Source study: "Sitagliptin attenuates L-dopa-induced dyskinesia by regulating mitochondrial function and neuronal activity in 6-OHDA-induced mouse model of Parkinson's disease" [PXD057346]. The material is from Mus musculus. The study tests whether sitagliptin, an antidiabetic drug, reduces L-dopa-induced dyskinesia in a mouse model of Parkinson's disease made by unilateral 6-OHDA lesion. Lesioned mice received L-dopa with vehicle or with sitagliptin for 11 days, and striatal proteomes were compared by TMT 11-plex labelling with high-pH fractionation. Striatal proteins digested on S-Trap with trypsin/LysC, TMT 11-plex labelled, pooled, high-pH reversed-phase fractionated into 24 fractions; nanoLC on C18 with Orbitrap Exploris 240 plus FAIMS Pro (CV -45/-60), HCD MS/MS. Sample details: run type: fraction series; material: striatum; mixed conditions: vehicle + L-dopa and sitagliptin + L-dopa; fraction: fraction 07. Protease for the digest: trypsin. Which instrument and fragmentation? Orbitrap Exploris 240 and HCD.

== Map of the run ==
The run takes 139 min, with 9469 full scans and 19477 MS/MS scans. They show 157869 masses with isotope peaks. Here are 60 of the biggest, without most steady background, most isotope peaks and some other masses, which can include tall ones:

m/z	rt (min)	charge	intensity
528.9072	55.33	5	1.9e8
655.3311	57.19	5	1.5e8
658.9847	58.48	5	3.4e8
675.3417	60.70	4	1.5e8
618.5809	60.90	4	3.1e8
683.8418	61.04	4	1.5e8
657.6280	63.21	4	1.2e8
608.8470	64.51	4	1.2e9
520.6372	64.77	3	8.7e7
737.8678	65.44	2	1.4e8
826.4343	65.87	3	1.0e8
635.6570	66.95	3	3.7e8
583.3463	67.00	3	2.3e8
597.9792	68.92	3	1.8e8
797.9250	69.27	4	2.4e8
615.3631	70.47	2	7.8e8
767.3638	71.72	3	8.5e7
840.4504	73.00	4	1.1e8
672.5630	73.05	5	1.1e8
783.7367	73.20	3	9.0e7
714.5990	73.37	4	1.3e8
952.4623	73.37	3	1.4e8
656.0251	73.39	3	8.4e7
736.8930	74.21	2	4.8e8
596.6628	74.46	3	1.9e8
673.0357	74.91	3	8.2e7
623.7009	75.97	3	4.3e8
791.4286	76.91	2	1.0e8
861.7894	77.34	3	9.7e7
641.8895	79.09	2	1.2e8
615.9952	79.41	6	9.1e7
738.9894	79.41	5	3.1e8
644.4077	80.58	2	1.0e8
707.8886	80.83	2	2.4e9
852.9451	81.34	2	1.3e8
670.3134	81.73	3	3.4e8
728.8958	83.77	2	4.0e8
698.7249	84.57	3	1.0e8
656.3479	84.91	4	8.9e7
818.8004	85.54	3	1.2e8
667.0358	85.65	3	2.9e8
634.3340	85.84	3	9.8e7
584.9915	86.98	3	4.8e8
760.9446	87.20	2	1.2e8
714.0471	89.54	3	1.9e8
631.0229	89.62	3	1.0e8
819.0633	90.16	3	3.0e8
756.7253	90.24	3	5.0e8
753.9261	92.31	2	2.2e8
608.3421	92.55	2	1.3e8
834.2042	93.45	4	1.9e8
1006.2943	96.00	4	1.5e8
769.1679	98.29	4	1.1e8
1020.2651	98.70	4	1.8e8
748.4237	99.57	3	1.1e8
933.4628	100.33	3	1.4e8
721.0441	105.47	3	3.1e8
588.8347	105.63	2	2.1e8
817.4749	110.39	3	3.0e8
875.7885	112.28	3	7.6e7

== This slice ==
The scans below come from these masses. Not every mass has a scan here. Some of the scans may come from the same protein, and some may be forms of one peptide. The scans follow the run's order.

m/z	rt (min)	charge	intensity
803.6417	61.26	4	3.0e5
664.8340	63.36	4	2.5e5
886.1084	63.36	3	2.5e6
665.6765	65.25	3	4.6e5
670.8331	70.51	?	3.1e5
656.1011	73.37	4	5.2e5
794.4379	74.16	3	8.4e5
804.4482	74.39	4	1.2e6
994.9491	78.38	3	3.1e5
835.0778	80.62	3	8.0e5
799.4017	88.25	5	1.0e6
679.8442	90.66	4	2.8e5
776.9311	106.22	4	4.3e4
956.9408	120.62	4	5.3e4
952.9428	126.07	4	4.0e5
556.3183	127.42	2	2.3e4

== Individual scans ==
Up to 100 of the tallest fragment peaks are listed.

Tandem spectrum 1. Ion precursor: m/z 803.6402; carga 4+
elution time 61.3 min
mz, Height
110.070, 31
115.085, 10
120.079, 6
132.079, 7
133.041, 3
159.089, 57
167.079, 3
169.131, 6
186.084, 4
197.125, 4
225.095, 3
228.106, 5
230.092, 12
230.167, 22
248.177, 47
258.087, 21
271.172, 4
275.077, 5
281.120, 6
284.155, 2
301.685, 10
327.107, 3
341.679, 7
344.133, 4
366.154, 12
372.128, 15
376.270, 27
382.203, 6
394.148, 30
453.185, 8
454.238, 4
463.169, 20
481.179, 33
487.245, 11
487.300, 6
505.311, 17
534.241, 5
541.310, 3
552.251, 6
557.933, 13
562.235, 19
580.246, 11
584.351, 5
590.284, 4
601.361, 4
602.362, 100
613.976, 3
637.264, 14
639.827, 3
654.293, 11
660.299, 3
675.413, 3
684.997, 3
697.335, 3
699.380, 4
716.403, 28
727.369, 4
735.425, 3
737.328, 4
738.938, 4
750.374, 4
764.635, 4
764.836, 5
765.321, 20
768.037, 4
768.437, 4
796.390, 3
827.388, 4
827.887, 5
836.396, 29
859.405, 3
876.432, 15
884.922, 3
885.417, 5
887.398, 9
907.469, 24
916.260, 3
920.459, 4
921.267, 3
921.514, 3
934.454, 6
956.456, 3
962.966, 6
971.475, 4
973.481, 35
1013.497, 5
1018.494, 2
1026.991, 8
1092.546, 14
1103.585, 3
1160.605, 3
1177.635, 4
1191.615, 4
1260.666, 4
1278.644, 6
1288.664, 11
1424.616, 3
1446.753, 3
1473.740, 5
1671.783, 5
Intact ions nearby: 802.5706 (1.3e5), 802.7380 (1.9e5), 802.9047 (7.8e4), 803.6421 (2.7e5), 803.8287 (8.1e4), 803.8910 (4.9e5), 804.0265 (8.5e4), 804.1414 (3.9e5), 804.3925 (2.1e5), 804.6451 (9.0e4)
Fragment assignments: 376.270 is y1, 505.311 is y2, 602.362 is y3, 301.685 is y3++, 716.403 is y4, 876.432 is y5, 973.481 is y6, 487.245 is y6++, 727.369 is b4, 750.374 is b12++, 1671.783 is b14, 836.396 is b14++, 557.933 is b14+++, 884.922 is b15++, 590.284 is b15+++, 934.454 is b16++, 962.966 is b17++, 1026.991 is b18++, 684.997 is b18+++, 487.300 is y2-H2O, 584.351 is y3-H2O, 699.380 is y4-NH3, 859.405 is y5-NH3, 956.456 is y6-NH3, 827.388 is b14-H2O++, 827.887 is b14-NH3++, 169.131 is PV-CO internal, 186.084 is GQ internal, 197.125 is PV internal, 225.095 is HS internal, 230.092 is PC(+57.02)-CO internal, 258.087 is PC(+57.02) internal, 275.077 is C(+57.02)N internal, 372.128 is PC(+57.02)N internal, 382.203 is PVGQ internal, 110.070 is imm. H, 133.041 is imm. C(cam), 159.089 is imm. W, 230.167 is whole tag, 885.417 is b15++ 13C
Candidate sequences: {"(+229.16)-C(+57.02)LHSVGQ(-17.03)PLTGHGDPVGQWPC(+57.02)NPEK(+229.16)": "more likely than not"}
Protein: Phosphoenolpyruvate carboxykinase [GTP], mitochondrial (Pck2, Q8BH04), if the peptide is right

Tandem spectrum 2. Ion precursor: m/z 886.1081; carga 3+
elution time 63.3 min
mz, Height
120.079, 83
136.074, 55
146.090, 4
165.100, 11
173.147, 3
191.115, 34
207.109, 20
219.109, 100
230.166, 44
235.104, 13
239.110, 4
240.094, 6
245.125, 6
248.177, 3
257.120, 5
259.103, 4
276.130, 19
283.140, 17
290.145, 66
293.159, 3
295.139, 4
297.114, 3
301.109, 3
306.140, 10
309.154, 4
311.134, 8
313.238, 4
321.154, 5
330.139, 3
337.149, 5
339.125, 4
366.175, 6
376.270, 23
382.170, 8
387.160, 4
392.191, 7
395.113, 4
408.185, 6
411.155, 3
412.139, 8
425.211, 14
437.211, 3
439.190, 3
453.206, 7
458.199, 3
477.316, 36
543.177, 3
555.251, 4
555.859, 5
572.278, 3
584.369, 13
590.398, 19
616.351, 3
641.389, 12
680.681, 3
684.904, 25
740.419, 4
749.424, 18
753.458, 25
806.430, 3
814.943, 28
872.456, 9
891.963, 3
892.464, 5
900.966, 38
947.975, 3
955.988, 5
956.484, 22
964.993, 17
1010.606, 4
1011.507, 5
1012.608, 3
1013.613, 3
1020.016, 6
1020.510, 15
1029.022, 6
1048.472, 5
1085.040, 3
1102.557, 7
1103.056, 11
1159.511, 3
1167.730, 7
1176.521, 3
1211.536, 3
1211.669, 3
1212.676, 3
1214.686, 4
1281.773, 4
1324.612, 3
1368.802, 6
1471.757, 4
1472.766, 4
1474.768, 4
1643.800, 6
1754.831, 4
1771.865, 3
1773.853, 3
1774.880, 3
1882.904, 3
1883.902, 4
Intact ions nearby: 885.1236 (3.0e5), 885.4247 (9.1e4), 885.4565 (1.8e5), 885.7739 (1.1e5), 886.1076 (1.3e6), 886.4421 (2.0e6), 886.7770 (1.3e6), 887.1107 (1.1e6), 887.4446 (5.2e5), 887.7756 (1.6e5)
Fragment assignments: 376.270 is y1, 477.316 is y2, 590.398 is y3, 753.458 is y4, 555.859 is y5++, 1167.730 is y6, 584.369 is y6++, 1281.773 is y7, 641.389 is y7++, 1368.802 is y8, 684.904 is y8++, 749.424 is y9++, 814.943 is y10++, 872.456 is y11++, 900.966 is y12++, 964.993 is y13++, 1029.022 is y14++, 1102.557 is y15++, 219.109 is b2, 290.145 is b3, 453.206 is b4, 740.419 is y9-H2O++, 806.430 is y10-NH3++, 891.963 is y12-H2O++, 955.988 is y13-H2O++, 956.484 is y13-NH3++, 1020.016 is y14-H2O++, 1020.510 is y14-NH3++, 191.115 is a2, 425.211 is a4, 207.109 is AY-CO internal, 235.104 is AY internal, 257.120 is QQ internal, 276.130 is FQ internal, 283.140 is YF-CO internal, 301.109 is QGD internal, 306.140 is AAY internal, 311.134 is YF internal, 382.170 is AYF internal, 439.190 is YFQ internal, 616.351 is SNGK(+229.16) internal, 120.079 is imm. F, 136.074 is imm. Y, 230.166 is whole tag, 892.464 is y12-H2O++ 13C, 1103.056 is y15++ 13C
Candidate sequences: {"FAAYFQQGDMESNGK(+229.16)YITK(+229.16)": "almost certain"}
Protein: Glucose-6-phosphate isomerase (Gpi, P06745)

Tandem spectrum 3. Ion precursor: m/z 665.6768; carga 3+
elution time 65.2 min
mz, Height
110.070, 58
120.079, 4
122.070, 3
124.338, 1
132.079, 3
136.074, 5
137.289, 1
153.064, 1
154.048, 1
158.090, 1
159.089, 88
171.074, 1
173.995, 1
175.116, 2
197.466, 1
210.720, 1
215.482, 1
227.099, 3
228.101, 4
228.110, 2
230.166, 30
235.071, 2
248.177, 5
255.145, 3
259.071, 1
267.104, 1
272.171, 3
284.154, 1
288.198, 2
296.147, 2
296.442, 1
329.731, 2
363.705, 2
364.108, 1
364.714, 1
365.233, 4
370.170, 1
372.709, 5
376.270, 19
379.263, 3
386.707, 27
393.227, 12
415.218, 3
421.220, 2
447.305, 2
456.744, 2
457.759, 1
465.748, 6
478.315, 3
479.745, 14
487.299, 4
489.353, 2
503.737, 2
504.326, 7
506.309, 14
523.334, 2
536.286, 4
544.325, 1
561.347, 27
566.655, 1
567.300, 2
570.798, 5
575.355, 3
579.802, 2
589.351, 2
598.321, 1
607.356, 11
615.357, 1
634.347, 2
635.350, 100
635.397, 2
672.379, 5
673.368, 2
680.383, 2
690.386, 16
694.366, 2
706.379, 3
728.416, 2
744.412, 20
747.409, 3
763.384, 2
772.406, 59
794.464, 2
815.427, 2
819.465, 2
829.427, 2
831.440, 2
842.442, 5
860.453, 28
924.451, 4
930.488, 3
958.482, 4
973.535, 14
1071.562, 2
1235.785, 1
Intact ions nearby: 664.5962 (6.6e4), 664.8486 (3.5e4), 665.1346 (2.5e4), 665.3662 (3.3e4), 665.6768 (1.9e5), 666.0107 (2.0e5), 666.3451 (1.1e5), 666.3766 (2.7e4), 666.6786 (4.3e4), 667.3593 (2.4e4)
Fragment assignments: 376.270 is y1, 504.326 is y2, 561.347 is y3, 690.386 is y4, 924.451 is y6, 393.227 is b1, 506.309 is b2, 635.350 is b3, 772.406 is b4, 386.707 is b4++, 958.482 is b5, 479.745 is b5++, 1071.562 is b6, 536.286 is b6++, 579.802 is b7++, 487.299 is y2-NH3, 544.325 is y3-NH3, 672.379 is y4-H2O, 860.453 is y6-CH4SO, 973.535 is y7-CH4SO, 570.798 is b7-H2O++, 365.233 is a1, 478.315 is a2, 607.356 is a3, 744.412 is a4, 930.488 is a5, 235.071 is SM(+15.99) internal, 267.104 is EH internal, 110.070 is imm. H, 136.074 is imm. Y, 159.089 is imm. W, 230.166 is whole tag
Candidate sequences: {"(+229.16)-YLEHWLSM(+15.99)EGQK(+229.16)": "almost certain"}
Protein: Phosphoenolpyruvate carboxykinase [GTP], mitochondrial (Pck2, Q8BH04)

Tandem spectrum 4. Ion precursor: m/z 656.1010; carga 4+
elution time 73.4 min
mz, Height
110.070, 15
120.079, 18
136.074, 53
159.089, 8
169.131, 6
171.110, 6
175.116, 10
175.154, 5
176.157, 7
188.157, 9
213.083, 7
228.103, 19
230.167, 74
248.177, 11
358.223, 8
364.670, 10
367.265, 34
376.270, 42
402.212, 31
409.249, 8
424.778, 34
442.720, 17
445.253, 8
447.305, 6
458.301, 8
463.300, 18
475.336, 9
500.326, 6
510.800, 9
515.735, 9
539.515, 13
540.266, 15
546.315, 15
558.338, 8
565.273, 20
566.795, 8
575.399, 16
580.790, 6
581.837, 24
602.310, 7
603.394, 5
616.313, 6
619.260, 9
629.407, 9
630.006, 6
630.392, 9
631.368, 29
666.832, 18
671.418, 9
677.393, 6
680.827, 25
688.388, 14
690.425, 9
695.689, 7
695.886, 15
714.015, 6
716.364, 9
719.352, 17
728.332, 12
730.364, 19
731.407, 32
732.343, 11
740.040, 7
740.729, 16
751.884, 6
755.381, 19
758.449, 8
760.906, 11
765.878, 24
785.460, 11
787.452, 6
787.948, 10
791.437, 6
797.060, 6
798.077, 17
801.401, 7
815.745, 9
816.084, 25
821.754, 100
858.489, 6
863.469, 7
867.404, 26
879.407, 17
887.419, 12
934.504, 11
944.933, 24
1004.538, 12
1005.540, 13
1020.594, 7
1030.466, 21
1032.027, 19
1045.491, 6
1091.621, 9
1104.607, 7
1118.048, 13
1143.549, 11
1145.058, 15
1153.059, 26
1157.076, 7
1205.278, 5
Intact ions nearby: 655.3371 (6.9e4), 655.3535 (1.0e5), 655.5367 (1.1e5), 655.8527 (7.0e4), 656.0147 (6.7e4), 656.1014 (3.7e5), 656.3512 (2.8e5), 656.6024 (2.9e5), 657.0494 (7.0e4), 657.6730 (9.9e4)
Fragment assignments: 376.270 is y1, 367.265 is y2++, 424.778 is y3++, 1020.594 is y5, 510.800 is y5++, 1091.621 is y6, 546.315 is y6++, 581.837 is y7++, 631.368 is y8++, 695.886 is y9++, 731.407 is y10++, 787.948 is y11++, 740.729 is y15+++, 402.212 is b2, 565.273 is b3, 728.332 is b4, 442.720 is b5++, 580.790 is b7++, 616.313 is b8++, 680.827 is b9++, 730.364 is b10++, 765.878 is b11++, 801.401 is b12++, 887.419 is b14++, 944.933 is b15++, 867.404 is b5-NH3, 1030.466 is b6-NH3, 515.735 is b6-NH3++, 1143.549 is b7-NH3, 136.074 is imm. Y, 230.167 is whole tag
Candidate sequences: {"(+229.16)-GDYYRYLAEVAAGDDK(+229.16)K(+229.16)": "almost certain"}
Protein: 14-3-3 protein zeta/delta (Ywhaz, P63101)

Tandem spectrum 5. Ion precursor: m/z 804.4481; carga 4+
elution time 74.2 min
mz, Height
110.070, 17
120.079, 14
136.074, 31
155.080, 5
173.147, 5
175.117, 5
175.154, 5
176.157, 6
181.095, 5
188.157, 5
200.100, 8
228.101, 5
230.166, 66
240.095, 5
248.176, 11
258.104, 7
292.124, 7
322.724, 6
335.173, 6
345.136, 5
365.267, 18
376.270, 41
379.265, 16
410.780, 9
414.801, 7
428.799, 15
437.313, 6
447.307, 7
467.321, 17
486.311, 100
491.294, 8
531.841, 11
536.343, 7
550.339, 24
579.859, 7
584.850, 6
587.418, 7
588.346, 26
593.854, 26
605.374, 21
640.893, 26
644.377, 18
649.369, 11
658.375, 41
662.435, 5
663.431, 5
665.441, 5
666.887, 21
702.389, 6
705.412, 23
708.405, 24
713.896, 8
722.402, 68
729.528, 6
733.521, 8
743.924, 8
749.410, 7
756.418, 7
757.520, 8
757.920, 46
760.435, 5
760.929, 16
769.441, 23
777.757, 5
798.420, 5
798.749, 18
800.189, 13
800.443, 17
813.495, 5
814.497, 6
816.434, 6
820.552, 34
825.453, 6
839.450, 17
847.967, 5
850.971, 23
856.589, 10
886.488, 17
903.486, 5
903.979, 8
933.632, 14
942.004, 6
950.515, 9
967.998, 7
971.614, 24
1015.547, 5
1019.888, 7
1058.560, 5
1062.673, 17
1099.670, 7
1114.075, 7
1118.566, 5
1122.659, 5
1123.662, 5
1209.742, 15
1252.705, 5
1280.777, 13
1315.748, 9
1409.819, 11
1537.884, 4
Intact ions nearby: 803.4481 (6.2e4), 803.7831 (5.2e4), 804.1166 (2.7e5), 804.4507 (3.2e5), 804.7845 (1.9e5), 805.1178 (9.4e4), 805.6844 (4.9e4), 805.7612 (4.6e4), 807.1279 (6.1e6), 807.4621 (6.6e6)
Fragment assignments: 376.270 is y1, 733.521 is y2, 820.552 is y3, 410.780 is y3++, 933.632 is y4, 467.321 is y4++, 1062.673 is y5, 531.841 is y5++, 1209.742 is y6, 605.374 is y6++, 1280.777 is y7, 640.893 is y7++, 1409.819 is y8, 705.412 is y8++, 1537.884 is y9, 769.441 is y9++, 850.971 is y10++, 886.488 is y11++, 950.515 is y12++, 1058.560 is y14++, 587.418 is b1, 322.724 is b2++, 757.520 is b3, 379.265 is b3++, 856.589 is b4, 428.799 is b4++, 971.614 is b5, 486.311 is b5++, 1099.670 is b6, 550.339 is b6++, 593.854 is b7++, 1315.748 is b8, 658.375 is b8++, 722.402 is b9++, 757.920 is b10++, 839.450 is b11++, 903.486 is b12++, 967.998 is b13++, 760.435 is y9-H2O++, 760.929 is y9-NH3++, 942.004 is y12-NH3++, 1114.075 is y15-NH3++, 584.850 is b7-H2O++, 649.369 is b8-H2O++, 713.896 is b9-NH3++, 749.410 is b10-NH3++, 729.528 is a3, 800.189 is parent-NH3++++, 200.100 is QA internal, 258.104 is Q(+0.98)Q internal, 292.124 is YQ internal, 345.136 is QSQ(+0.98) internal, 120.079 is imm. F, 136.074 is imm. Y, 230.166 is whole tag, 800.443 is parent-NH3++++ 13C, 903.979 is b12++ 13C
Candidate sequences: {"(+229.16)-K(+229.16)GIVDQSQ(+0.98)QAYQEAFEISK(+229.16)K(+229.16)": "almost certain"}
Protein: 14-3-3 protein zeta/delta (Ywhaz, P63101)

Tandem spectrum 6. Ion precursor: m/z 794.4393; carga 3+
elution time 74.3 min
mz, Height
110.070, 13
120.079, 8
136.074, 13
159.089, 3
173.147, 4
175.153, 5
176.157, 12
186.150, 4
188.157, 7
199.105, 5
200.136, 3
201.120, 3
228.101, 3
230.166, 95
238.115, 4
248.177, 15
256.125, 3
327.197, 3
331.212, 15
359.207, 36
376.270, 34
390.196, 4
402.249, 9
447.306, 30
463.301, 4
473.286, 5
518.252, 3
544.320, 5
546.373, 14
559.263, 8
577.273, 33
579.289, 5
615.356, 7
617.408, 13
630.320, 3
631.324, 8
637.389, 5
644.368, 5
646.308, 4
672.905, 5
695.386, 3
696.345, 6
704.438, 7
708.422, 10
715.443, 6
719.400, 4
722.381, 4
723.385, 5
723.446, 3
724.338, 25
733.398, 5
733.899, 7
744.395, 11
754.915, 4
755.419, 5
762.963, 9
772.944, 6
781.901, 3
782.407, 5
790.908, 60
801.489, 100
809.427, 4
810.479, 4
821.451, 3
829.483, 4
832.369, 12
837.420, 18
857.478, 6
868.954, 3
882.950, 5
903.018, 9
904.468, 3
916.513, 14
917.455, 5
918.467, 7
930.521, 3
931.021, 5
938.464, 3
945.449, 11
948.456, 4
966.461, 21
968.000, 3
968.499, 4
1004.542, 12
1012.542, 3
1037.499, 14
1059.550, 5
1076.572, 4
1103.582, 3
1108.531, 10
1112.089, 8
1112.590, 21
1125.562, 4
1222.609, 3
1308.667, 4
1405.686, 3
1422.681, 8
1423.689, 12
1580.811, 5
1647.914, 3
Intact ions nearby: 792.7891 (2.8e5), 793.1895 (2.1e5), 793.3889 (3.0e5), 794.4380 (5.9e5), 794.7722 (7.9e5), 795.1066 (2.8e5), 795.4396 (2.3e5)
Fragment assignments: 376.270 is y1, 447.306 is y2, 546.373 is y3, 617.408 is y4, 704.438 is y5, 801.489 is y6, 916.513 is y7, 637.389 is y8++, 672.905 is y9++, 708.422 is y10++, 772.944 is y11++, 829.483 is y12++, 903.018 is y13++, 359.207 is b1, 577.273 is b2, 724.338 is b3, 837.420 is b4, 966.461 is b5, 1037.499 is b6, 1108.531 is b7, 733.398 is b8++, 1580.811 is b9, 790.908 is b9++, 882.950 is b11++, 918.467 is b12++, 968.000 is b13++, 559.263 is b2-H2O, 948.456 is b5-H2O, 781.901 is b9-H2O++, 331.212 is a1, 696.345 is a3, 809.427 is a4, 938.464 is a5, 238.115 is PSA-H2O internal, 256.125 is PSA internal, 390.196 is FLE internal, 473.286 is K(+229.16)D internal, 544.320 is AK(+229.16)D internal, 615.356 is AAK(+229.16)D internal, 120.079 is imm. F, 159.089 is imm. W, 230.166 is whole tag, 733.899 is b8++ 13C, 782.407 is b9-H2O++ 13C, 968.499 is b13++ 13C
Candidate sequences: {"(+229.16)-EW(+31.99)FLEAAK(+229.16)DPSAVAK(+229.16)": "highly likely"}
Protein: Glucose-6-phosphate isomerase (Gpi, P06745)

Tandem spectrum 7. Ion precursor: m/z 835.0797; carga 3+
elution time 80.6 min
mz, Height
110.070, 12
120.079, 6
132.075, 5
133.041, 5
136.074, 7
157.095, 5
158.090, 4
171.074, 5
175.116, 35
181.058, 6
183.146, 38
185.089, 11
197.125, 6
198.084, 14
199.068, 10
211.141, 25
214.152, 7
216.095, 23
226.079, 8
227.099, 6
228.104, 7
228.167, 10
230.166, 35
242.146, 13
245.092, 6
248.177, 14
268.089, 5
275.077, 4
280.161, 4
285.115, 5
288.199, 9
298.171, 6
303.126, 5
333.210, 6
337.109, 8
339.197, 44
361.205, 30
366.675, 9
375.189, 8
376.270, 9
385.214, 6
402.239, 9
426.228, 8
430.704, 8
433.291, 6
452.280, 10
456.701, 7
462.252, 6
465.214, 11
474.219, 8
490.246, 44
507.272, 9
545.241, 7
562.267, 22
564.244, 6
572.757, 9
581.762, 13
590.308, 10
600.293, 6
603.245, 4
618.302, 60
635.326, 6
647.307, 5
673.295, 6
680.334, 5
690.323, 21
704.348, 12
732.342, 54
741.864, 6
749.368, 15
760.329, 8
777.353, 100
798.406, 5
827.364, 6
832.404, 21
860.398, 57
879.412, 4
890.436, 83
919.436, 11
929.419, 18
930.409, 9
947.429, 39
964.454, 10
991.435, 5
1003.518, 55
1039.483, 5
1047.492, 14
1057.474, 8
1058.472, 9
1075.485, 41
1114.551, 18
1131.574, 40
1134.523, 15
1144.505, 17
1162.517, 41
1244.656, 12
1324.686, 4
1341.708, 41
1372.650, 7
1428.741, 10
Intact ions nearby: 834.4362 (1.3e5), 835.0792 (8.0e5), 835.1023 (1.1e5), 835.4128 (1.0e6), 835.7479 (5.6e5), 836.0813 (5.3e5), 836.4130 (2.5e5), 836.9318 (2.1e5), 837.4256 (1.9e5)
Fragment assignments: 175.116 is y1, 288.199 is y2, 402.239 is y3, 562.267 is y4, 690.323 is y5, 777.353 is y6, 890.436 is y7, 1003.518 is y8, 1131.574 is y9, 1244.656 is y10, 1341.708 is y11, 1428.741 is y12, 361.205 is b1, 490.246 is b2, 618.302 is b3, 732.342 is b4, 860.398 is b5, 947.429 is b6, 1075.485 is b7, 1162.517 is b8, 1372.650 is b10, 158.090 is y1-NH3, 385.214 is y3-NH3, 545.241 is y4-NH3, 673.295 is y5-NH3, 760.329 is y6-NH3, 1114.551 is y9-NH3, 1324.686 is y11-NH3, 600.293 is b3-H2O, 929.419 is b6-H2O, 930.409 is b6-NH3, 1057.474 is b7-H2O, 1144.505 is b8-H2O, 333.210 is a1, 462.252 is a2, 590.308 is a3, 704.348 is a4, 832.404 is a5, 919.436 is a6, 1047.492 is a7, 1134.523 is a8, 157.095 is SP-CO internal, 183.146 is PL-CO internal, 185.089 is SP internal, 198.084 is QS-H2O internal, 211.141 is PL internal, 214.152 is LQ-CO internal, 216.095 is QS internal, 242.146 is LQ internal, 275.077 is C(+57.02)N internal, 280.161 is SPL-H2O internal, 285.115 is SQS-H2O internal, 298.171 is SPL internal, 303.126 is SQS internal, 339.197 is PLQ internal, 426.228 is QSPL internal, 452.280 is PLQL internal, 133.041 is imm. C(cam), 230.166 is whole tag, 1058.472 is b7-H2O 13C
Candidate sequences: {"(+229.16)-MEQNQSQSPLQLLSQC(+57.02)NIR": "almost certain"}
Protein: Prickle-like protein 2 (Prickle2, Q80Y24)

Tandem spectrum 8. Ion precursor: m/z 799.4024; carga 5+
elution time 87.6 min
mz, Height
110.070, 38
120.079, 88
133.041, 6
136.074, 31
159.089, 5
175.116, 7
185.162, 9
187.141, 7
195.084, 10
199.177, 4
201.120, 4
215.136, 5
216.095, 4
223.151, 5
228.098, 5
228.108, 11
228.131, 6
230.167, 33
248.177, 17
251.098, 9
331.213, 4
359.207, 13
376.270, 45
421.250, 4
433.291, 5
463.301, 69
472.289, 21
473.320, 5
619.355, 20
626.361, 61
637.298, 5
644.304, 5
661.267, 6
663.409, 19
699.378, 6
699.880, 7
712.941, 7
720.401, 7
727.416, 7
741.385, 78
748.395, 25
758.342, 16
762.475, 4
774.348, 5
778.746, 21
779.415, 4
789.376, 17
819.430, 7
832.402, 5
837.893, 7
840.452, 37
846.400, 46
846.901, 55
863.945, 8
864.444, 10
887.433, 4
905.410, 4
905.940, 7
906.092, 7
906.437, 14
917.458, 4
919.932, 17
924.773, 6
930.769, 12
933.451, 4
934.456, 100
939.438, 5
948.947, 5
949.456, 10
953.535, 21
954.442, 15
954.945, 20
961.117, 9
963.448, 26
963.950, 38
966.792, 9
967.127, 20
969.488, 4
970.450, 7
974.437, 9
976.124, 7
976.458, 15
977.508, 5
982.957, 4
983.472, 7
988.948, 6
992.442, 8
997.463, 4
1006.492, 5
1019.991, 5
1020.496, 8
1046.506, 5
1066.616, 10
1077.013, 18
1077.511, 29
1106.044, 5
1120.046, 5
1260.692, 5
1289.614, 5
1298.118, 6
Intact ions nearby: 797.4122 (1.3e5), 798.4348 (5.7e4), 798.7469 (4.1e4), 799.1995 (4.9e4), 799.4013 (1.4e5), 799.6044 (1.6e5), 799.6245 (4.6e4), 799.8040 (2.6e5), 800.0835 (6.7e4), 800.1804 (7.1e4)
Fragment assignments: 376.270 is y1, 463.301 is y2, 626.361 is y3, 741.385 is y4, 840.452 is y5, 953.535 is y6, 1066.616 is y7, 1260.692 is y9, 699.378 is y10++, 863.945 is y13++, 977.508 is y15++, 359.207 is b1, 472.289 is b2, 619.355 is b3, 748.395 is b4, 819.430 is b5, 934.456 is b6, 789.376 is b11++, 846.400 is b12++, 919.932 is b13++, 963.448 is b14++, 1019.991 is b15++, 1077.013 is b16++, 1298.118 is b20++, 976.124 is b23+++, 223.151 is y2-H2O++, 837.893 is b12-NH3++, 954.442 is b14-H2O++, 954.945 is b14-NH3++, 1289.614 is b20-NH3++, 331.213 is a1, 720.401 is a4, 195.084 is HG internal, 201.120 is SL internal, 216.095 is NT internal, 228.131 is LN internal, 251.098 is YS internal, 421.250 is GHIL internal, 644.304 is PERFN internal, 758.342 is PERFNN internal, 110.070 is imm. H, 120.079 is imm. F, 136.074 is imm. Y, 230.167 is whole tag, 699.880 is y10++ 13C, 846.901 is b12++ 13C, 864.444 is y13++ 13C, 963.950 is b14++ 13C, 976.458 is b23+++ 13C, 1020.496 is b15++ 13C, 1077.511 is b16++ 13C
Candidate sequences: {"(+229.16)-ELFEADPERFNNFSLNLNTNHGHILVDYSK(+229.16) with an M+1 precursor": "almost certain"}
Protein: Glucose-6-phosphate isomerase (Gpi, P06745)

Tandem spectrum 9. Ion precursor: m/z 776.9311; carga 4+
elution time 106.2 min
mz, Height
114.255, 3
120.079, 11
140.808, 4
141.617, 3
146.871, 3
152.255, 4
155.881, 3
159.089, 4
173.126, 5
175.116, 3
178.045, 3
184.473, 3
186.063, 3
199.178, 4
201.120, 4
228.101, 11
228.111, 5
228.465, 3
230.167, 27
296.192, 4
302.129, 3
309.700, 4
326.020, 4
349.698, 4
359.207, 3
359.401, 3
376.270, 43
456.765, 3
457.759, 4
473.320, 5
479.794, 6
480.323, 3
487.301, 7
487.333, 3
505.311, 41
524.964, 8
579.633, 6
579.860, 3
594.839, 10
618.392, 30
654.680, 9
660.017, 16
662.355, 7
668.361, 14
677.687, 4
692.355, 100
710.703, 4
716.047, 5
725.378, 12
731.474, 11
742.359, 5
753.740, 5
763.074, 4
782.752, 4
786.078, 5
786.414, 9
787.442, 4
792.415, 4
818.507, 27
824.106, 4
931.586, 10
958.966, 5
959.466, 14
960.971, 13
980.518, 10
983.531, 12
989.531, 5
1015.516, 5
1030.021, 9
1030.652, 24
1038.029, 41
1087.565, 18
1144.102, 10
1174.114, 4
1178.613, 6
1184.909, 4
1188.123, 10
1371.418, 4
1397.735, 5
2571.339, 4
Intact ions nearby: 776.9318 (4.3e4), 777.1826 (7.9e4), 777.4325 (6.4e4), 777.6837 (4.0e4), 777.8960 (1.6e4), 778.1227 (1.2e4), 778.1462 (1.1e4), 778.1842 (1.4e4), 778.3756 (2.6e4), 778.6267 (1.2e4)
Fragment assignments: 376.270 is y1, 505.311 is y2, 618.392 is y3, 309.700 is y3++, 731.474 is y4, 818.507 is y5, 931.586 is y6, 1030.652 is y7, 359.207 is b1, 479.794 is b4++, 594.839 is b6++, 524.964 is b9+++, 980.518 is b12++, 1038.029 is b13++, 692.355 is b13+++, 1087.565 is b14++, 725.378 is b14+++, 1144.102 is b15++, 763.074 is b15+++, 487.301 is y2-H2O, 1178.613 is b16-H2O++, 173.126 is LS-CO internal, 201.120 is LS internal, 230.167 is whole tag
Candidate sequences: {"(+229.16)-EK(+229.16)IETELRDIC(+57.02)NDVLSLLEK(+229.16)": "almost certain"}
Protein: 14-3-3 protein zeta/delta (Ywhaz, P63101)

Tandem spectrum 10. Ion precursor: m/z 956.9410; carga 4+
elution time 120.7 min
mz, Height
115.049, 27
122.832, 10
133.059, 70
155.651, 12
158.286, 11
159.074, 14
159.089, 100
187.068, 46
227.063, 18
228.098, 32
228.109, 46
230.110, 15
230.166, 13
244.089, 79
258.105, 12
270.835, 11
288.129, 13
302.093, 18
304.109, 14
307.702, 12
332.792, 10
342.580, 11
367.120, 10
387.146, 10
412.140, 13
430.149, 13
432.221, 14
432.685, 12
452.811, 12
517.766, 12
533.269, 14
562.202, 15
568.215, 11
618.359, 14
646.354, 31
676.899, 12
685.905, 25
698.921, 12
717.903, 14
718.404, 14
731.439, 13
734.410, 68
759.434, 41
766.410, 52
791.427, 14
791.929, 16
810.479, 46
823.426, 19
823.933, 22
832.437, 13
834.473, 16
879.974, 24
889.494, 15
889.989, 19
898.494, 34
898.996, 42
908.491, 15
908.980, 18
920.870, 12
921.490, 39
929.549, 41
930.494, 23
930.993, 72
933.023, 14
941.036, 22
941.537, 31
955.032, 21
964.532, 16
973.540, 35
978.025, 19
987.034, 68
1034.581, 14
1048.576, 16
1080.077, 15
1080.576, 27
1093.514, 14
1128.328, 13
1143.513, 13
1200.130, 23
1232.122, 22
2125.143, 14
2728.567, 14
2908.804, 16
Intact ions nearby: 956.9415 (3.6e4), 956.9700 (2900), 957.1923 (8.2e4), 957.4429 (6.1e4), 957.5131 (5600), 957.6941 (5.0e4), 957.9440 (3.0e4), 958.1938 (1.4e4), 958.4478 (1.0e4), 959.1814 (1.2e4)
Fragment assignments: 133.059 is y1, 562.202 is y6, 432.221 is b2, 533.269 is b3, 646.354 is b4, 759.434 is b5, 766.410 is b11++, 823.426 is b12++, 879.974 is b13++, 930.494 is b14++, 987.034 is b15++, 1080.077 is b16++, 115.049 is y1-H2O, 244.089 is y2-H2O, 302.093 is y3-NH3, 921.490 is b14-H2O++, 978.025 is b15-H2O++, 618.359 is a4, 731.439 is a5, 258.105 is EAG internal, 304.109 is TSD internal, 387.146 is EAGE internal, 430.149 is QGDE internal, 159.089 is imm. W, 230.166 is whole tag, 823.933 is b12++ 13C, 1080.576 is b16++ 13C
Candidate sequences: {"(+229.16)-DSTLIM(+15.99)QLLRDNLTLWTSDTQGDEAEAGEGGEN": "highly likely"}
Protein: 14-3-3 protein zeta/delta (Ywhaz, P63101)

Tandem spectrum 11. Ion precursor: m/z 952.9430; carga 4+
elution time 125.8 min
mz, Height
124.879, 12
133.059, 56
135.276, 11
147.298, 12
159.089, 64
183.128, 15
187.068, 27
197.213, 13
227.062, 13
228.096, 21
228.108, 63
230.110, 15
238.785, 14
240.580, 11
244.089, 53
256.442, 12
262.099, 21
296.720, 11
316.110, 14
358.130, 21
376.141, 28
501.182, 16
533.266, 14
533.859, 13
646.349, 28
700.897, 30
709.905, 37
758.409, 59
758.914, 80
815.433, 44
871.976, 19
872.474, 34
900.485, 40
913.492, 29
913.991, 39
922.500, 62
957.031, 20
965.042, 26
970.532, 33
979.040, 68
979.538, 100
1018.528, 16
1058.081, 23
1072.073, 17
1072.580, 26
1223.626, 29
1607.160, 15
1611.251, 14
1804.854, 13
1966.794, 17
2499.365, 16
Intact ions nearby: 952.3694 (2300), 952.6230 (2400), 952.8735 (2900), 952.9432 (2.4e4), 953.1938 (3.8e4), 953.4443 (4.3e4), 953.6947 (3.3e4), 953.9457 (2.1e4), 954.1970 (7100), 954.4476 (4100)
Against scan 10, the neutral mass is about 15.99 Da lighter. The peaks in common include scan 10's b3, b4 and y1. Shifted by that mass, divided by the ion's charge: scan 10's b11++ to 758.409, b12++ to 815.433, b13++ to 871.976, b14++ to 922.500, b15++ to 979.040.
Fragment assignments: 133.059 is y1, 262.099 is y2, 376.141 is y4, 533.266 is b3, 646.349 is b4, 1018.528 is b7, 700.897 is b10++, 758.409 is b11++, 815.433 is b12++, 871.976 is b13++, 922.500 is b14++, 979.040 is b15++, 1072.073 is b16++, 1223.626 is b19++, 244.089 is y2-H2O, 358.130 is y4-H2O, 913.492 is b14-H2O++, 913.991 is b14-NH3++, 970.532 is b15-NH3++, 187.068 is GE internal, 230.110 is TQ internal, 316.110 is DEA internal, 159.089 is imm. W, 758.914 is b11++ 13C, 872.474 is b13++ 13C, 979.538 is b15++ 13C, 1072.580 is b16++ 13C
Candidate sequences: {"(+229.16)-DSTLIMQLLRDNLTLWTSDTQGDEAEAGEGGEN": "highly likely"}
Protein: 14-3-3 protein zeta/delta (Ywhaz, P63101)

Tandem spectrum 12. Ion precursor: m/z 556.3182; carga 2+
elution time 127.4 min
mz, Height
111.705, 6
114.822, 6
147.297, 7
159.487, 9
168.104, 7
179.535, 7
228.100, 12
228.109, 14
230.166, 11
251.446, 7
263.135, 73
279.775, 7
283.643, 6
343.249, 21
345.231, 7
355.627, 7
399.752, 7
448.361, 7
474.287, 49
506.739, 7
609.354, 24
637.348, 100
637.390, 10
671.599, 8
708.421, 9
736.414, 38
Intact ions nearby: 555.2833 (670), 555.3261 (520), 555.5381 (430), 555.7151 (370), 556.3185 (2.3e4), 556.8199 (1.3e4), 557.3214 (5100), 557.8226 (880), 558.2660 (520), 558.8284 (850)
Fragment assignments: 263.135 is y2, 343.249 is b1, 474.287 is b2, 637.348 is b3, 736.414 is b4, 609.354 is a3, 708.421 is a4, 230.166 is whole tag
Candidate sequences: {"(+229.16)-IMYVLPF": "highly likely"}
Protein: Phosphoenolpyruvate carboxykinase [GTP], mitochondrial (Pck2, Q8BH04)

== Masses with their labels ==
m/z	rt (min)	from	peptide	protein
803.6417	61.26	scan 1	(+229.16)-C(+57.02)LHSVGQ(-17.03)PLTGHGDPVGQWPC(+57.02)NPEK(+229.16) (uncertain)	Pck2, if the peptide is right
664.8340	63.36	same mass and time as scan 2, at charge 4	FAAYFQQGDMESNGK(+229.16)YITK(+229.16)	Gpi
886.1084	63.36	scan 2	FAAYFQQGDMESNGK(+229.16)YITK(+229.16)	Gpi
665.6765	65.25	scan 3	(+229.16)-YLEHWLSM(+15.99)EGQK(+229.16)	Pck2
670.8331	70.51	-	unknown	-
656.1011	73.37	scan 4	(+229.16)-GDYYRYLAEVAAGDDK(+229.16)K(+229.16)	Ywhaz
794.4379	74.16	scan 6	(+229.16)-EW(+31.99)FLEAAK(+229.16)DPSAVAK(+229.16)	Gpi
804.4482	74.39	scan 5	(+229.16)-K(+229.16)GIVDQSQ(+0.98)QAYQEAFEISK(+229.16)K(+229.16)	Ywhaz
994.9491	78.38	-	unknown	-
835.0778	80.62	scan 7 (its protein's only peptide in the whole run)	(+229.16)-MEQNQSQSPLQLLSQC(+57.02)NIR	Prickle2 (rests on one peptide)
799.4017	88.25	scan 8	(+229.16)-ELFEADPERFNNFSLNLNTNHGHILVDYSK(+229.16) with an M+1 precursor	Gpi
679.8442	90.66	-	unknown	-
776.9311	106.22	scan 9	(+229.16)-EK(+229.16)IETELRDIC(+57.02)NDVLSLLEK(+229.16)	Ywhaz
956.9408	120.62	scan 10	(+229.16)-DSTLIM(+15.99)QLLRDNLTLWTSDTQGDEAEAGEGGEN	Ywhaz
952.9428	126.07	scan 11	(+229.16)-DSTLIMQLLRDNLTLWTSDTQGDEAEAGEGGEN	Ywhaz
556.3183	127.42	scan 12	(+229.16)-IMYVLPF	Pck2

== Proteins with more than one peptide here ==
- Scans 2, 6 and 8: 3 peptides of Glucose-6-phosphate isomerase (Gpi, P06745). These scans cover residues 28-57, 227-241 and 348-366 of its 558 residues.
- Scans 3 and 12: 2 peptides of Phosphoenolpyruvate carboxykinase [GTP], mitochondrial (Pck2, Q8BH04). These scans cover residues 156-162 and 511-522 of its 640 residues. Scan 1 may belong here too.
- Scans 4, 5, 9, 10 and 11: 4 peptides of 14-3-3 protein zeta/delta (Ywhaz, P63101). These scans cover residues 84-103, 123-158 and 213-245 of its 245 residues.